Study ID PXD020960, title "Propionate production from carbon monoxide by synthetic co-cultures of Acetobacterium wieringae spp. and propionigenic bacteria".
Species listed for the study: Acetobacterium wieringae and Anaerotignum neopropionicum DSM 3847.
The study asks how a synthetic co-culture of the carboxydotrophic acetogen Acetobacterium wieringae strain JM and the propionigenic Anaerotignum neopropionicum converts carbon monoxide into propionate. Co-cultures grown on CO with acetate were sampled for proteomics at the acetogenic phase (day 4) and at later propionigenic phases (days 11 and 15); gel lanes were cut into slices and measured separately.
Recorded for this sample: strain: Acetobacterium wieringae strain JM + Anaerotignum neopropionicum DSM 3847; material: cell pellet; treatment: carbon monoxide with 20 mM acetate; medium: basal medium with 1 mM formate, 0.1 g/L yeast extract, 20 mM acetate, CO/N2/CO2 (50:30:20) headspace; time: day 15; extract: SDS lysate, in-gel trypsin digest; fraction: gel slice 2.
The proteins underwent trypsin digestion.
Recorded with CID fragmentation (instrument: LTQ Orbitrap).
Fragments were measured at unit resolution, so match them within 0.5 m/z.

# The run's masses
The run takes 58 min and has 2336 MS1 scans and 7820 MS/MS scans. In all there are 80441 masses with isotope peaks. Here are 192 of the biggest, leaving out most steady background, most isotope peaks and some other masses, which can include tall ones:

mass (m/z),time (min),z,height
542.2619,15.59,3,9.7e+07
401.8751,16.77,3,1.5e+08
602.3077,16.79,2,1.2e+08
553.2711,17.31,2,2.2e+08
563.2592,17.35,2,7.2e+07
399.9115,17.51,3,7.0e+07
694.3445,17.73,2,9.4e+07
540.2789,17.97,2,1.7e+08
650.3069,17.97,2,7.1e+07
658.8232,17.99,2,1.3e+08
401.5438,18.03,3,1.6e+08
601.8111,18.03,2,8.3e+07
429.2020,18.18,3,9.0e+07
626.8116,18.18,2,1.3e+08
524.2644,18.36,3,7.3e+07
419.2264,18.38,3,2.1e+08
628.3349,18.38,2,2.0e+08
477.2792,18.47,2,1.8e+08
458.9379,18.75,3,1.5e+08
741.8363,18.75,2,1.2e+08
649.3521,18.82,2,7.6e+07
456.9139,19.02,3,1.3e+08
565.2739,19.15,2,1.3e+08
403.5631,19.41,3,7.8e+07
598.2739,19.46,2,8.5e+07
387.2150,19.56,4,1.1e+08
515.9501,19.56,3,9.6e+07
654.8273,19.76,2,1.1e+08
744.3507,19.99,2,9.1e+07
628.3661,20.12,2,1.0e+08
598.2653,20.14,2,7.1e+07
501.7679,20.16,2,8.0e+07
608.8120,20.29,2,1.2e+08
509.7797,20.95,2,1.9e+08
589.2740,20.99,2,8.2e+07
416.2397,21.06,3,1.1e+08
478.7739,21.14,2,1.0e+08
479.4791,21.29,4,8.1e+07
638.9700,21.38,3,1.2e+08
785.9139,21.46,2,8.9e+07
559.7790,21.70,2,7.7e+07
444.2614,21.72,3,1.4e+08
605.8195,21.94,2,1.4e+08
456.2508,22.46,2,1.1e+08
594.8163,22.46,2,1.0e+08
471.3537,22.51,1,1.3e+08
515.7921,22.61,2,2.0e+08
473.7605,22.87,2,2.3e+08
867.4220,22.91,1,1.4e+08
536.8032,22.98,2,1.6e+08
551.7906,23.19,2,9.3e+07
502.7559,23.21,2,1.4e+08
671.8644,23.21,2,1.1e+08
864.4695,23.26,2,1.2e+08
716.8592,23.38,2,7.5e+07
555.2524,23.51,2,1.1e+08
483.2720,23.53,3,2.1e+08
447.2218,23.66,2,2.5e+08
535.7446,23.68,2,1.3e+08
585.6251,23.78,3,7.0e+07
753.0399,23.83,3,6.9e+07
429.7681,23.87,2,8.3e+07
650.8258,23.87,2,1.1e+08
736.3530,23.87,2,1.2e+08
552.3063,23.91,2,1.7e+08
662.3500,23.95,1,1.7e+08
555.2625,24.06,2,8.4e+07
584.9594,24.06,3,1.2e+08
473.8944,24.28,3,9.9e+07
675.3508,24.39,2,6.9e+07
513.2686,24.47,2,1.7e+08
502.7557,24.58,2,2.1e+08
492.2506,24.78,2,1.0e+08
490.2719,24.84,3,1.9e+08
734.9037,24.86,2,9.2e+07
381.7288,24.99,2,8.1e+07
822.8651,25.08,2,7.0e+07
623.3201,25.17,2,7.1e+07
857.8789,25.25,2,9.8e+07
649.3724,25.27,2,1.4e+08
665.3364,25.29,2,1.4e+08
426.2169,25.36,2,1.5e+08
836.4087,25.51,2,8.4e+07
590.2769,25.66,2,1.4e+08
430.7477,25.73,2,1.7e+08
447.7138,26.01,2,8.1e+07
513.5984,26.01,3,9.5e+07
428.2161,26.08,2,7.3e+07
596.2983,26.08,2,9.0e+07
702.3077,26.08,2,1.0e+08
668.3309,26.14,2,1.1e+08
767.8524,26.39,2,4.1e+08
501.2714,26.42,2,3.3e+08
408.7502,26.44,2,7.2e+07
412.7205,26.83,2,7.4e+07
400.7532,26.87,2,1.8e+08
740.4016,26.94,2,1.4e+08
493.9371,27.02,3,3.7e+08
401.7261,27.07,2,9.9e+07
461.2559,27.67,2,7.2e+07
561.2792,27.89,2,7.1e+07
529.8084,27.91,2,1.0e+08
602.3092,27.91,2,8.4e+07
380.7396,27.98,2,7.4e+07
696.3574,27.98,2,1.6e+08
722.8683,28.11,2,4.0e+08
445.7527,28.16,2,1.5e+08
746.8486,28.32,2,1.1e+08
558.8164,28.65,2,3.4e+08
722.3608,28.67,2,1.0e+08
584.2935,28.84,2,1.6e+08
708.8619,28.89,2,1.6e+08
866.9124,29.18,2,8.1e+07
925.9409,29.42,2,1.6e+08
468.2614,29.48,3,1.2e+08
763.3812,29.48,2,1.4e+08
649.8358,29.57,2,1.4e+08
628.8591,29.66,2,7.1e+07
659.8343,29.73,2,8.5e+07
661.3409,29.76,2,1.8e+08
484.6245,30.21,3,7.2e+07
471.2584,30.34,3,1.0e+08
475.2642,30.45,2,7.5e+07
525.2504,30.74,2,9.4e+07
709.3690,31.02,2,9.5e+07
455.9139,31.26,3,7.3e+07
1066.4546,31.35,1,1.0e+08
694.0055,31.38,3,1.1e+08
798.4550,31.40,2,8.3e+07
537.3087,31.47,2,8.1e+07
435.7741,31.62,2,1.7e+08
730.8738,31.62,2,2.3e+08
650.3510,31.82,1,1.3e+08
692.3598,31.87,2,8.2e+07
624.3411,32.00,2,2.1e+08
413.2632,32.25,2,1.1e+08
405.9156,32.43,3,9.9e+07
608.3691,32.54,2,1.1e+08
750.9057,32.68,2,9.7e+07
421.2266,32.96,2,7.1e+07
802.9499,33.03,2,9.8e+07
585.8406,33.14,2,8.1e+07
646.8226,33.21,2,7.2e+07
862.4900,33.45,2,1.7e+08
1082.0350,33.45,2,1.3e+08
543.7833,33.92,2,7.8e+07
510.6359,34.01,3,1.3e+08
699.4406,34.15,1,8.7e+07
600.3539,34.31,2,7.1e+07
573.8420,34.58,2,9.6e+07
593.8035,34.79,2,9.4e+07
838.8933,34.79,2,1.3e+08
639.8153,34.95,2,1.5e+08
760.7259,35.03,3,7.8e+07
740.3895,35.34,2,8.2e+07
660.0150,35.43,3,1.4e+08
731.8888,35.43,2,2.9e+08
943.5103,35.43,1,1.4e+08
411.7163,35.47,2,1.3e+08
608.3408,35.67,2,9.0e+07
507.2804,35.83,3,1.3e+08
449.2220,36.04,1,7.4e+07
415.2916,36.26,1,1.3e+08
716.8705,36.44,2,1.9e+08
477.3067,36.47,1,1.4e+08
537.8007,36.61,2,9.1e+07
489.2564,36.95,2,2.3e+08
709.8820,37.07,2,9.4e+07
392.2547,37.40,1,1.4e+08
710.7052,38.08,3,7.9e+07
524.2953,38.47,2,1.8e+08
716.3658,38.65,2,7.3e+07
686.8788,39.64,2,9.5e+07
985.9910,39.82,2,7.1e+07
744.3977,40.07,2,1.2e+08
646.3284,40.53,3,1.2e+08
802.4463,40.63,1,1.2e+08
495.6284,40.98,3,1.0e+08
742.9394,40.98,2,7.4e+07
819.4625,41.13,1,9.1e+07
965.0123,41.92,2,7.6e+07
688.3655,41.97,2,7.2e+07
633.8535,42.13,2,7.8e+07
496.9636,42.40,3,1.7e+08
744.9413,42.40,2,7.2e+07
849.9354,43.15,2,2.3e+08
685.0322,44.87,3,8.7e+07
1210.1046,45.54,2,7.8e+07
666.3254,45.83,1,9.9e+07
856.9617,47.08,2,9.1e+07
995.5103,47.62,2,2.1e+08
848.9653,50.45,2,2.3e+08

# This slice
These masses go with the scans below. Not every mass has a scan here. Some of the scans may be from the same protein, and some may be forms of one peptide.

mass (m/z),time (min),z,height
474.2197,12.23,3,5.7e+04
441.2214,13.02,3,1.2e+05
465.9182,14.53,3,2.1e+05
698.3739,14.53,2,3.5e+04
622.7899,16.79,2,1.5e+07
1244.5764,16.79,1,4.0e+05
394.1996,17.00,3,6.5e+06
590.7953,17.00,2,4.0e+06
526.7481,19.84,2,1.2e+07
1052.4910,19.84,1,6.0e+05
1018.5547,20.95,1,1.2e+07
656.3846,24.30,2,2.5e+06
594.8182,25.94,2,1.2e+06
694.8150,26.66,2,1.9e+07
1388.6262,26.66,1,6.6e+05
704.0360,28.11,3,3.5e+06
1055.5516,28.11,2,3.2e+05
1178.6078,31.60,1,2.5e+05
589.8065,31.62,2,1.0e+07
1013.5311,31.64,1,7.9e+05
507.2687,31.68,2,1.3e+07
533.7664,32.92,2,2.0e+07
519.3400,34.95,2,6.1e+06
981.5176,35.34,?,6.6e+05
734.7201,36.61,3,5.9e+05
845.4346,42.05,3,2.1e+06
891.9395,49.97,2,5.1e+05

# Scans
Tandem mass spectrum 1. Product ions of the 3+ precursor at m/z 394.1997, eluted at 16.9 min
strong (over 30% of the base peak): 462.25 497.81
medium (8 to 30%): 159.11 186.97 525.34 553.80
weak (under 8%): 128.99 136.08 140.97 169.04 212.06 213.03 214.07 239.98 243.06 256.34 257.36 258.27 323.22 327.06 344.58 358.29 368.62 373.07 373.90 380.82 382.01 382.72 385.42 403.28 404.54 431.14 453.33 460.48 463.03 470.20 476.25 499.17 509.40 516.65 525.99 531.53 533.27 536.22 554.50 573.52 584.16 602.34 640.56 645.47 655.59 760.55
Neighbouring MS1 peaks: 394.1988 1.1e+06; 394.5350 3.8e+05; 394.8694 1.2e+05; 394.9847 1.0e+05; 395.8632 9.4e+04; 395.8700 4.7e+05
Shortlist: {"DAAYDIEGAKK": "99%"}
Source protein: ABC transporter substrate-binding protein (FXB42_05085, A0A5D0WSV0, Acetobacterium wieringae)
Peak labels:
| m/z | ion |
|---|---|
| 323.22 | y6++ |
| 462.25 | y8++ |
| 497.81 | y9++ |
| 186.97 | b2 |
| 453.33 | y8-H2O++ |
| 159.11 | a2 |

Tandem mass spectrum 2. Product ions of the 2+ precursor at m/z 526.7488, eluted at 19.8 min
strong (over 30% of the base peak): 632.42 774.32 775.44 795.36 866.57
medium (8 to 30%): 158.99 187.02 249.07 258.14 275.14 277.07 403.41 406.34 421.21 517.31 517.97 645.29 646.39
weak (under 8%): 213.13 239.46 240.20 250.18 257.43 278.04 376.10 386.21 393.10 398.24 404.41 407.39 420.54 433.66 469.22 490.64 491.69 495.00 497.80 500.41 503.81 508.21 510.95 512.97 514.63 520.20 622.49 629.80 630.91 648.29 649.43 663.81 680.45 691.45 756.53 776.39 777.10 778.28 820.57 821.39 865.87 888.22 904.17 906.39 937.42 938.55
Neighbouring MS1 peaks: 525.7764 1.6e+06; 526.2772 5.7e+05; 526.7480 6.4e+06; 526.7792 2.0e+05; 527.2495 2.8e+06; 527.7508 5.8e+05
Shortlist: {"DAAYDIEGAK": "99%"}
Source protein: ABC transporter substrate-binding protein (FXB42_05085, A0A5D0WSV0, Acetobacterium wieringae)
Peak labels:
| m/z | ion |
|---|---|
| 275.14 | y3 |
| 517.31 | y5 |
| 632.42 | y6 |
| 795.36 | y7 |
| 866.57 | y8 |
| 937.42 | y9 |
| 187.02 | b2 |
| 258.14 | b3 |
| 421.21 | b4 |
| 649.43 | b6 |
| 906.39 | b9 |
| 386.21 | y4-H2O |
| 240.20 | b3-H2O |
| 403.41 | b4-H2O |
| 158.99 | a2 |
| 517.97 | precursor-H2O++ |

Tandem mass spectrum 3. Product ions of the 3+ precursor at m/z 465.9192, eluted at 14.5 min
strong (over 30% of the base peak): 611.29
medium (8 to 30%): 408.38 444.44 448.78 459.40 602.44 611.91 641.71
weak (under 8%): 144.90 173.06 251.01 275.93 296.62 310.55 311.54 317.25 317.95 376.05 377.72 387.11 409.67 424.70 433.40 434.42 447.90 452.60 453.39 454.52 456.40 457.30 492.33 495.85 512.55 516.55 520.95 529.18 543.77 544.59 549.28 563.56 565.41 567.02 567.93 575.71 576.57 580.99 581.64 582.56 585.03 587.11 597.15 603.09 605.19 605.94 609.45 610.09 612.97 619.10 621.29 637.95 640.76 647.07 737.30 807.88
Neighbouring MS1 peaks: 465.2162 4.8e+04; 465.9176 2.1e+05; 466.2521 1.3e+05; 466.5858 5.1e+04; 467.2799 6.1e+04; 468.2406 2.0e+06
Shortlist: {"INKPQPPEM[+15.9949]VAR": "99%"}
Source protein: 5-bromo-4-chloroindolyl phosphate hydrolysis protein (FXB42_00370, A0A5D0WVX5, Acetobacterium wieringae)
Peak labels:
| m/z | ion |
|---|---|
| 408.38 | y7++ |
| 520.95 | y9++ |
| 585.03 | y10++ |
| 641.71 | y11++ |
| 453.39 | b4 |
| 611.29 | b11++ |
| 602.44 | b11-H2O++ |

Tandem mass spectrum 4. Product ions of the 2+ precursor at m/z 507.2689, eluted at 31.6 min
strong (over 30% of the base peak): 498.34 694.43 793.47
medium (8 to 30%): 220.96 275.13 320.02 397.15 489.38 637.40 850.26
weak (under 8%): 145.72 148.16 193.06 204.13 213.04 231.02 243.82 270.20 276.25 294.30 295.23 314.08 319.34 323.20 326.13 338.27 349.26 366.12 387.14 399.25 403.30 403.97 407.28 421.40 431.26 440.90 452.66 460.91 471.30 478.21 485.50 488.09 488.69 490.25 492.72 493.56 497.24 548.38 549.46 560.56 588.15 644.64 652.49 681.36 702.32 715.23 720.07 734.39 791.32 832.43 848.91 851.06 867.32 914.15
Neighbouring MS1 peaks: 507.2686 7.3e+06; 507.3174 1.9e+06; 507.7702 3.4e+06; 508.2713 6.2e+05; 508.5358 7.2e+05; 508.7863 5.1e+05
Shortlist: {"YGVGETLFK": "99%"}
Source protein: ABC transporter substrate-binding protein (FXB42_05085, A0A5D0WSV0, Acetobacterium wieringae)
Peak labels:
| m/z | ion |
|---|---|
| 294.30 | y2 |
| 637.40 | y5 |
| 694.43 | y6 |
| 793.47 | y7 |
| 397.15 | y7++ |
| 850.26 | y8 |
| 220.96 | b2 |
| 320.02 | b3 |
| 867.32 | b8 |
| 832.43 | y8-H2O |
| 488.09 | b5-H2O |
| 702.32 | b7-H2O |
| 193.06 | a2 |
| 498.34 | precursor-H2O++ |
| 851.06 | y8 13C |

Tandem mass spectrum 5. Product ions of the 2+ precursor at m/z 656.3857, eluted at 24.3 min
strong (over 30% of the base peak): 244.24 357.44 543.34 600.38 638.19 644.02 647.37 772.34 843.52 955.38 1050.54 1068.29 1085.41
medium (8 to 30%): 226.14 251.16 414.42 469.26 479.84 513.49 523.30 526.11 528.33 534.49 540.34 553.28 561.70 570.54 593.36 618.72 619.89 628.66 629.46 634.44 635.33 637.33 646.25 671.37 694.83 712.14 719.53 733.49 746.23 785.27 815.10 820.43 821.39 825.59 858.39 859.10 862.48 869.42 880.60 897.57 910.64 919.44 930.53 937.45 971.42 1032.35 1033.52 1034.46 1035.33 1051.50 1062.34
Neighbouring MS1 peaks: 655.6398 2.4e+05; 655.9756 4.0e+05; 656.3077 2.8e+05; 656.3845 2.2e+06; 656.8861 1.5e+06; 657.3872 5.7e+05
Shortlist: {"IINQATASVGLPK": "99%"}
Source protein: Gamma-glutamyl phosphate reductase (proA, A0A5D0WNM2, Acetobacterium wieringae)
Peak labels:
| m/z | ion |
|---|---|
| 244.24 | y2 |
| 357.44 | y3 |
| 414.42 | y4 |
| 513.49 | y5 |
| 600.38 | y6 |
| 671.37 | y7 |
| 772.34 | y8 |
| 843.52 | y9 |
| 971.42 | y10 |
| 1085.41 | y11 |
| 543.34 | y11++ |
| 469.26 | b4 |
| 540.34 | b5 |
| 955.38 | b10 |
| 226.14 | y2-H2O |
| 523.30 | b5-NH3 |
| 937.45 | b10-H2O |
| 1050.54 | b11-H2O |
| 647.37 | precursor-H2O++ |
| 1051.50 | b11-H2O 13C |

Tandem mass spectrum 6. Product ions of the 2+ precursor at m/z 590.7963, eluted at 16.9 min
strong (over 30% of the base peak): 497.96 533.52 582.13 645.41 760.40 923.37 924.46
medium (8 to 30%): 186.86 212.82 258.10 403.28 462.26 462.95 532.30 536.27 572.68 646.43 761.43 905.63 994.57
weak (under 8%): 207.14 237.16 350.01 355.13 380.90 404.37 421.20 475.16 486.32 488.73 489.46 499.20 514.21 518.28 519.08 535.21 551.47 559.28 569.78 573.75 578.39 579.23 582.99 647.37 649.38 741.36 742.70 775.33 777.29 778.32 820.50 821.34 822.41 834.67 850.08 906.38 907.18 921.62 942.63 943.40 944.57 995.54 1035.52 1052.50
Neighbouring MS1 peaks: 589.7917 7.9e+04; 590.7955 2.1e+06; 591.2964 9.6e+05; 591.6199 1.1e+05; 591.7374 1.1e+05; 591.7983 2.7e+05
Compared with scan 2, the neutral mass is about 128.10 Da heavier. Shared peaks include that scan's b3, b4 and b6. Moved by the same mass: that scan's y3 to 403.28 (y4 here), y5 to 645.41 (y6 here), y6 to 760.40 (y7 here), y7 to 923.37 (y8 here), y8 to 994.57 (y9 here).
Shortlist: {"DAAYDIEGAKK": "99%"}
Source protein: ABC transporter substrate-binding protein (FXB42_05085, A0A5D0WSV0, Acetobacterium wieringae)
Peak labels:
| m/z | ion |
|---|---|
| 403.28 | y4 |
| 532.30 | y5 |
| 645.41 | y6 |
| 760.40 | y7 |
| 923.37 | y8 |
| 462.26 | y8++ |
| 994.57 | y9 |
| 497.96 | y9++ |
| 533.52 | y10++ |
| 258.10 | b3 |
| 421.20 | b4 |
| 536.27 | b5 |
| 649.38 | b6 |
| 778.32 | b7 |
| 514.21 | y5-H2O |
| 518.28 | b5-H2O |
| 582.13 | precursor-H2O++ |
| 404.37 | y4 13C |
| 646.43 | y6 13C |
| 761.43 | y7 13C |
| 924.46 | y8 13C |
| 995.54 | y9 13C |

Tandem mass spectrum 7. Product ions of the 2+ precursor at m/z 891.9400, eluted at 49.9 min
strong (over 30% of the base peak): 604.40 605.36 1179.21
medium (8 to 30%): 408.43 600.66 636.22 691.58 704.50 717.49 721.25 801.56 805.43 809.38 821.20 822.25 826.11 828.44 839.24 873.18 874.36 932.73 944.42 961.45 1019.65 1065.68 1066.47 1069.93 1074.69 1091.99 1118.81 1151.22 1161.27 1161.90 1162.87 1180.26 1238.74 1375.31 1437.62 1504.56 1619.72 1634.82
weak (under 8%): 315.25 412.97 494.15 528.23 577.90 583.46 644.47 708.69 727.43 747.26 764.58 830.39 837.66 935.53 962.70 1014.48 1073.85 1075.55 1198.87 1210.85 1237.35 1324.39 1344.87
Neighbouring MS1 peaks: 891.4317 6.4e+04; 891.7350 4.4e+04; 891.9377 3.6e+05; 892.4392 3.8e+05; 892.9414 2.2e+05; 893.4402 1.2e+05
Shortlist: {"MDVLSYLDEIPVC[+57.0215]TK": "99%"}
Source protein: Adenylosuccinate synthetase (purA, A0A136WEX7, Anaerotignum neopropionicum)
Peak labels:
| m/z | ion |
|---|---|
| 604.40 | y5 |
| 717.49 | y6 |
| 961.45 | y8 |
| 1237.35 | y10 |
| 1324.39 | y11 |
| 1437.62 | y12 |
| 1179.21 | b10 |
| 944.42 | y8-NH3 |
| 528.23 | b5-H2O |
| 605.36 | y5 13C |
| 1180.26 | b10 13C |

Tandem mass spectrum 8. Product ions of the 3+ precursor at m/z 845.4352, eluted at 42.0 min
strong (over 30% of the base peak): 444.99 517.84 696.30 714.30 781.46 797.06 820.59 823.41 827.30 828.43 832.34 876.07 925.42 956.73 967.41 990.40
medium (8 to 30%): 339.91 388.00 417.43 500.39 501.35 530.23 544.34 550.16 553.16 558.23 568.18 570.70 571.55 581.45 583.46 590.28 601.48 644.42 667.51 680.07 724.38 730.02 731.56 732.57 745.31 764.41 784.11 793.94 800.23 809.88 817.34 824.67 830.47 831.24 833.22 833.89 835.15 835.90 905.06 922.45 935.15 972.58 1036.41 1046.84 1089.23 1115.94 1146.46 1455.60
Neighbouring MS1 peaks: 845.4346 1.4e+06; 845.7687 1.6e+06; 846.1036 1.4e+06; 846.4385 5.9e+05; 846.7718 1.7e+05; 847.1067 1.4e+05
Shortlist: unknown

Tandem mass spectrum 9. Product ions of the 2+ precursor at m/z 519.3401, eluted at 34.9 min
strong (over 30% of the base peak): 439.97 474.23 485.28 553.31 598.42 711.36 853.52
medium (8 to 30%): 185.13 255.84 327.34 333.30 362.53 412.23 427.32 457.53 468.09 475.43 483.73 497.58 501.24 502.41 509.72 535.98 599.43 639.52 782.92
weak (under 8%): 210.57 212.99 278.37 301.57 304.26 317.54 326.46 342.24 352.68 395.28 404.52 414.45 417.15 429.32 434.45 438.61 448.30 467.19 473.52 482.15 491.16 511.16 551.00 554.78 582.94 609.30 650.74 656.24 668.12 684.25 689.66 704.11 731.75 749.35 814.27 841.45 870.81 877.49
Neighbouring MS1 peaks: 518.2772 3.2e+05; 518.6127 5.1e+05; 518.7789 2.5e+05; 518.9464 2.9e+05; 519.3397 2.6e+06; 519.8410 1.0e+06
Shortlist: {"IAAALLPQLK": "99%"}
Source protein: Gamma-glutamyl phosphate reductase (proA, A0A5D0WNM2, Acetobacterium wieringae)
Peak labels:
| m/z | ion |
|---|---|
| 485.28 | y4 |
| 598.42 | y5 |
| 711.36 | y6 |
| 853.52 | y8 |
| 427.32 | y8++ |
| 185.13 | b2 |
| 327.34 | b4 |
| 553.31 | b6 |
| 467.19 | y4-H2O |
| 412.23 | a5 |
| 599.43 | y5 13C |

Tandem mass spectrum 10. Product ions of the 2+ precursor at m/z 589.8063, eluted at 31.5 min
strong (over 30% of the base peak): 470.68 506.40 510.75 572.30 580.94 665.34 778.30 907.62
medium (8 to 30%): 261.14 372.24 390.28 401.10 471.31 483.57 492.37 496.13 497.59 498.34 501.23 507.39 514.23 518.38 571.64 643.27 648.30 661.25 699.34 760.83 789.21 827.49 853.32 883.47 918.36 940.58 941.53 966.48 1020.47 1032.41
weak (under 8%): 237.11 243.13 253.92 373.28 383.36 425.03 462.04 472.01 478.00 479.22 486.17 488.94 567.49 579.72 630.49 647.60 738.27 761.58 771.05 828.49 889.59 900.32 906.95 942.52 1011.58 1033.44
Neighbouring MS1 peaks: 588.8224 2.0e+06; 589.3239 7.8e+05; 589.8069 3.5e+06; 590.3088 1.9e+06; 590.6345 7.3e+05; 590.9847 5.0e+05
Shortlist: {"ASLELFQENK": "99%"}
Source protein: ABC transporter substrate-binding protein (FXB42_05085, A0A5D0WSV0, Acetobacterium wieringae)
Peak labels:
| m/z | ion |
|---|---|
| 261.14 | y2 |
| 390.28 | y3 |
| 518.38 | y4 |
| 665.34 | y5 |
| 778.30 | y6 |
| 907.62 | y7 |
| 1020.47 | y8 |
| 510.75 | y8++ |
| 401.10 | b4 |
| 514.23 | b5 |
| 661.25 | b6 |
| 789.21 | b7 |
| 918.36 | b8 |
| 1032.41 | b9 |
| 243.13 | y2-H2O |
| 501.23 | y4-NH3 |
| 648.30 | y5-NH3 |
| 496.13 | b5-H2O |
| 643.27 | b6-H2O |
| 900.32 | b8-H2O |
| 486.17 | a5 |
| 580.94 | precursor-H2O++ |
| 1033.44 | b9 13C |

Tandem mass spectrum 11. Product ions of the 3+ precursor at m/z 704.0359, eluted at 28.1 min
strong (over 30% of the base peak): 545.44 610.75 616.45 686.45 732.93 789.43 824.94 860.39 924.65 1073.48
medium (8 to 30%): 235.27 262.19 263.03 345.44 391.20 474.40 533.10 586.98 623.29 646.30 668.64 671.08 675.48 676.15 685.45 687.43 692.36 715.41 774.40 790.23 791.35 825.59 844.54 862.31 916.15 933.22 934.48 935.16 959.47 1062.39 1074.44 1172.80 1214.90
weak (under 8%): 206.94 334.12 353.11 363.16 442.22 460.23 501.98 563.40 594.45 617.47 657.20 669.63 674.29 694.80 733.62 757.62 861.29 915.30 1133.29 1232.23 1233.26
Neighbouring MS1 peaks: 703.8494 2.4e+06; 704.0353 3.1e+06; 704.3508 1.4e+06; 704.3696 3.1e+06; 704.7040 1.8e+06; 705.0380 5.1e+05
Shortlist: {"VYQAALNYNSAVIKDDAVR": "99%"}
Source protein: ABC transporter substrate-binding protein (FXB42_05085, A0A5D0WSV0, Acetobacterium wieringae)
Peak labels:
| m/z | ion |
|---|---|
| 460.23 | y4 |
| 1073.48 | y10 |
| 594.45 | y11++ |
| 676.15 | y12++ |
| 732.93 | y13++ |
| 789.43 | y14++ |
| 824.94 | y15++ |
| 860.39 | y16++ |
| 924.65 | y17++ |
| 671.08 | y18+++ |
| 391.20 | b3 |
| 533.10 | b5 |
| 646.30 | b6 |
| 442.22 | y4-H2O |
| 959.47 | b18-H2O++ |
| 363.16 | a3 |
| 1074.44 | y10 13C |

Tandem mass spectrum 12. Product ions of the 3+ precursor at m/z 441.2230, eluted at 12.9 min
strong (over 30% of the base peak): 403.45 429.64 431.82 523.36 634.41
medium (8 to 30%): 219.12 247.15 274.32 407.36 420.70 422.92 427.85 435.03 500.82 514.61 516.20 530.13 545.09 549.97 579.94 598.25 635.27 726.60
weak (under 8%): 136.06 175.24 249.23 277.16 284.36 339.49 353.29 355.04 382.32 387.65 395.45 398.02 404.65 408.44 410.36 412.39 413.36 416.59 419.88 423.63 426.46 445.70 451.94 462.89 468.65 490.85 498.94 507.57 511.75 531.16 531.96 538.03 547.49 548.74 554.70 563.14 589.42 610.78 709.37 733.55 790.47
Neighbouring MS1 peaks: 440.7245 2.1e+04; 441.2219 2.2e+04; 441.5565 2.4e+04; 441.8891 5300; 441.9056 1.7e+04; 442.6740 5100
Shortlist: {"YLRDENQEVR": "99%"}
Source protein: Phosphomethylpyrimidine synthase (thiC, A0A5D0WVH8, Acetobacterium wieringae)
Peak labels:
| m/z | ion |
|---|---|
| 175.24 | y1 |
| 274.32 | y2 |
| 403.45 | y3 |
| 523.36 | y8++ |
| 579.94 | y9++ |
| 277.16 | b2 |
| 530.13 | b4-H2O |
| 249.23 | a2 |
| 516.20 | b8-NH3++ or b8-H2O++ |
| 404.65 | y3 13C |

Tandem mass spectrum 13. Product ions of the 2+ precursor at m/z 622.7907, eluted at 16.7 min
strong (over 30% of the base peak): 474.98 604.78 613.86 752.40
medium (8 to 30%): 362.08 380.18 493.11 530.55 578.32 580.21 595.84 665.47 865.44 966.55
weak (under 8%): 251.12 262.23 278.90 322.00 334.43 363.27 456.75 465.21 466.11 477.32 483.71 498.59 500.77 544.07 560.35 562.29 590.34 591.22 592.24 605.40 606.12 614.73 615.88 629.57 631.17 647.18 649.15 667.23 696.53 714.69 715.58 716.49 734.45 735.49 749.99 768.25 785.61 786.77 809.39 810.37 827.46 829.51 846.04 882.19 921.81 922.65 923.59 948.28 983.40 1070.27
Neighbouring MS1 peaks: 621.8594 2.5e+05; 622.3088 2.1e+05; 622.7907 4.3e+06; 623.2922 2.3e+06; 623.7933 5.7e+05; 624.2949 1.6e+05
Shortlist: {"DYTISSTNTSR": "99%"}
Source protein: ABC transporter substrate-binding protein (FXB42_05085, A0A5D0WSV0, Acetobacterium wieringae)
Peak labels:
| m/z | ion |
|---|---|
| 262.23 | y2 |
| 363.27 | y3 |
| 477.32 | y4 |
| 578.32 | y5 |
| 665.47 | y6 |
| 752.40 | y7 |
| 865.44 | y8 |
| 966.55 | y9 |
| 380.18 | b3 |
| 493.11 | b4 |
| 580.21 | b5 |
| 667.23 | b6 |
| 768.25 | b7 |
| 983.40 | b9 |
| 734.45 | y7-H2O |
| 474.98 | y9-H2O++ |
| 362.08 | b3-H2O |
| 562.29 | b5-H2O |
| 251.12 | a2 |
| 465.21 | a4 |
| 613.86 | precursor-H2O++ |
| 735.49 | y7-H2O 13C |

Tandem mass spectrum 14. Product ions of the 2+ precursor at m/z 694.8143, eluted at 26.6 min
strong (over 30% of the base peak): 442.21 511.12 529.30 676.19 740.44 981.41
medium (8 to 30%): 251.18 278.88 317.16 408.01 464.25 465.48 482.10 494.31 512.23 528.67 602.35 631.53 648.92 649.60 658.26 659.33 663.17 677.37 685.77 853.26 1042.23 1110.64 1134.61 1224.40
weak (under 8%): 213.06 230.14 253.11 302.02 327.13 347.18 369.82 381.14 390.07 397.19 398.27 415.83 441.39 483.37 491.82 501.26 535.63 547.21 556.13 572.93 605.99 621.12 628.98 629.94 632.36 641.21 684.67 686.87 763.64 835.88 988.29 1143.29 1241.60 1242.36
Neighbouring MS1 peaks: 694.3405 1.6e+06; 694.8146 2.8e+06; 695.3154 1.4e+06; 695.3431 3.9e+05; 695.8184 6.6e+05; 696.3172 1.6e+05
Shortlist: {"DYEQIDDYTVK": "99%"}
Source protein: ABC transporter substrate-binding protein (FXB42_05085, A0A5D0WSV0, Acetobacterium wieringae)
Peak labels:
| m/z | ion |
|---|---|
| 347.18 | y3 |
| 740.44 | y6 |
| 853.26 | y7 |
| 981.41 | y8 |
| 1110.64 | y9 |
| 278.88 | b2 |
| 408.01 | b3 |
| 648.92 | b5 |
| 1042.23 | b8 |
| 1143.29 | b9 |
| 1242.36 | b10 |
| 482.10 | y8-H2O++ |
| 390.07 | b3-H2O |
| 1224.40 | b10-H2O |
| 251.18 | a2 |
| 621.12 | a5 |
| 685.77 | precursor-H2O++ |

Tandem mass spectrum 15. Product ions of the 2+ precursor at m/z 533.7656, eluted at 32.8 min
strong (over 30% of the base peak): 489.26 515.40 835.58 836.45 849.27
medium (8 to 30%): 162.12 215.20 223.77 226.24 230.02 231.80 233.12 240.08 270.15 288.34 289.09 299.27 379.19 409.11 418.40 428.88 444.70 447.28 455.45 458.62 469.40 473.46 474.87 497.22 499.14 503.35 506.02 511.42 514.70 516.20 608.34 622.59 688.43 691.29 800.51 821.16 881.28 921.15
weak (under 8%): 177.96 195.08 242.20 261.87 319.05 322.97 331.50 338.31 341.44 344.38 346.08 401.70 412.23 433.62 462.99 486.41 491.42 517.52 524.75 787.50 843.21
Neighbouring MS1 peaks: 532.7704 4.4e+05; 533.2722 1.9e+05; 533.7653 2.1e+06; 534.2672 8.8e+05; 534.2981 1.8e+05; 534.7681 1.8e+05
Shortlist: {"AC[+57.0215]FEDLIAK": "45%", "another sequence or form": "55%"}
Source protein: ABC transporter substrate-binding protein (FXB42_05085, A0A5D0WSV0, Acetobacterium wieringae), if the peptide is right
Peak labels:
| m/z | ion |
|---|---|
| 331.50 | y3 |
| 688.43 | y6 |
| 835.58 | y7 |
| 418.40 | y7++ |
| 379.19 | b3 |
| 849.27 | b7 |
| 489.26 | y8-H2O++ |
| 524.75 | precursor-H2O++ |
| 836.45 | y7 13C |

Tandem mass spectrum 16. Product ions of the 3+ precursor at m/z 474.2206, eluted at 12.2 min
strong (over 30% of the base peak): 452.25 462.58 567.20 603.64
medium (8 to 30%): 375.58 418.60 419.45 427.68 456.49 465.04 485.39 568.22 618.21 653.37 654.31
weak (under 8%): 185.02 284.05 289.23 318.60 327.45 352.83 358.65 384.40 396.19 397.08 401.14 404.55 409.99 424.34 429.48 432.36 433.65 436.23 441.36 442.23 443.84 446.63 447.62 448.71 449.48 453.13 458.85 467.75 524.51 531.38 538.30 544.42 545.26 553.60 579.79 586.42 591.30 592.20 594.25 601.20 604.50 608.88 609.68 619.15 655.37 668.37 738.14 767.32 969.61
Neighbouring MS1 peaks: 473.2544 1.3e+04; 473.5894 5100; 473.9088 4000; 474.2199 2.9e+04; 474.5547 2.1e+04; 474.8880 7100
Shortlist: {"TTHVVDNSDYNR": "99%"}
Source protein: ABC transporter substrate-binding protein (FXB42_05085, A0A5D0WSV0, Acetobacterium wieringae)
Peak labels:
| m/z | ion |
|---|---|
| 289.23 | y2 |
| 452.25 | y3 |
| 567.20 | y4 |
| 654.31 | y5 |
| 538.30 | b5 |
| 653.37 | b6 |
| 767.32 | b7 |
| 427.68 | b8++ |
| 485.39 | b9++ |
| 418.60 | b8-H2O++ |
| 453.13 | y3 13C |
| 568.22 | y4 13C |
| 655.37 | y5 13C |

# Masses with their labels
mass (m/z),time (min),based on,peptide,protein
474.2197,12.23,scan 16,TTHVVDNSDYNR,ABC transporter substrate-binding protein (A0A5D0WSV0)
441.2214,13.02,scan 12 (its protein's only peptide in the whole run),YLRDENQEVR,thiC (rests on one peptide)
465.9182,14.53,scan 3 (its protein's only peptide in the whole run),INKPQPPEM[+15.9949]VAR,5-bromo-4-chloroindolyl phosphate hydrolysis protein (A0A5D0WVX5) (rests on one peptide)
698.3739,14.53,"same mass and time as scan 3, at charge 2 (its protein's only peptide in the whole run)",INKPQPPEM[+15.9949]VAR,5-bromo-4-chloroindolyl phosphate hydrolysis protein (A0A5D0WVX5) (rests on one peptide)
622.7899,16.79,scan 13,DYTISSTNTSR,ABC transporter substrate-binding protein (A0A5D0WSV0)
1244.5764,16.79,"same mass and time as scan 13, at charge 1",DYTISSTNTSR,ABC transporter substrate-binding protein (A0A5D0WSV0)
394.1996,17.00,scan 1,DAAYDIEGAKK,ABC transporter substrate-binding protein (A0A5D0WSV0)
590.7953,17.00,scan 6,DAAYDIEGAKK,ABC transporter substrate-binding protein (A0A5D0WSV0)
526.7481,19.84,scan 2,DAAYDIEGAK,ABC transporter substrate-binding protein (A0A5D0WSV0)
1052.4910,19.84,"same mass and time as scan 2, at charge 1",DAAYDIEGAK,ABC transporter substrate-binding protein (A0A5D0WSV0)
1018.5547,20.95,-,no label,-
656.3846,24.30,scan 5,IINQATASVGLPK,proA
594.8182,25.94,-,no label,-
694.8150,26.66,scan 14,DYEQIDDYTVK,ABC transporter substrate-binding protein (A0A5D0WSV0)
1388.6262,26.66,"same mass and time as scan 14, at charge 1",DYEQIDDYTVK,ABC transporter substrate-binding protein (A0A5D0WSV0)
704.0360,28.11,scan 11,VYQAALNYNSAVIKDDAVR,ABC transporter substrate-binding protein (A0A5D0WSV0)
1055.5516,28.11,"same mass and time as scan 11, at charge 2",VYQAALNYNSAVIKDDAVR,ABC transporter substrate-binding protein (A0A5D0WSV0)
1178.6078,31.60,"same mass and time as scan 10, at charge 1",ASLELFQENK,ABC transporter substrate-binding protein (A0A5D0WSV0)
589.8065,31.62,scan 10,ASLELFQENK,ABC transporter substrate-binding protein (A0A5D0WSV0)
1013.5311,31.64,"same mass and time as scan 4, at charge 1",YGVGETLFK,ABC transporter substrate-binding protein (A0A5D0WSV0)
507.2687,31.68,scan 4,YGVGETLFK,ABC transporter substrate-binding protein (A0A5D0WSV0)
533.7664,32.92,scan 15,AC[+57.0215]FEDLIAK (only a guess),"ABC transporter substrate-binding protein (A0A5D0WSV0), if the peptide is right"
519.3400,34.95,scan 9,IAAALLPQLK,proA
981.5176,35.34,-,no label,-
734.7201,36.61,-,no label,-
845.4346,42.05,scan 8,no label,-
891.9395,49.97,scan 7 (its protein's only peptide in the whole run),MDVLSYLDEIPVC[+57.0215]TK,purA (rests on one peptide)

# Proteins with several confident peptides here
- Scans 1, 2, 4, 6, 10, 11, 13, 14 and 16: 8 peptides of ABC transporter substrate-binding protein (FXB42_05085, A0A5D0WSV0, Acetobacterium wieringae). These scans cover residues 68-76, 90-100, 248-287, 328-338 and 429-440 of its 518 residues. Scan 15 may belong here too.
- Scans 5 and 9: 2 peptides of Gamma-glutamyl phosphate reductase (proA, A0A5D0WNM2, Acetobacterium wieringae). These scans cover residues 159-171 and 264-273 of its 431 residues.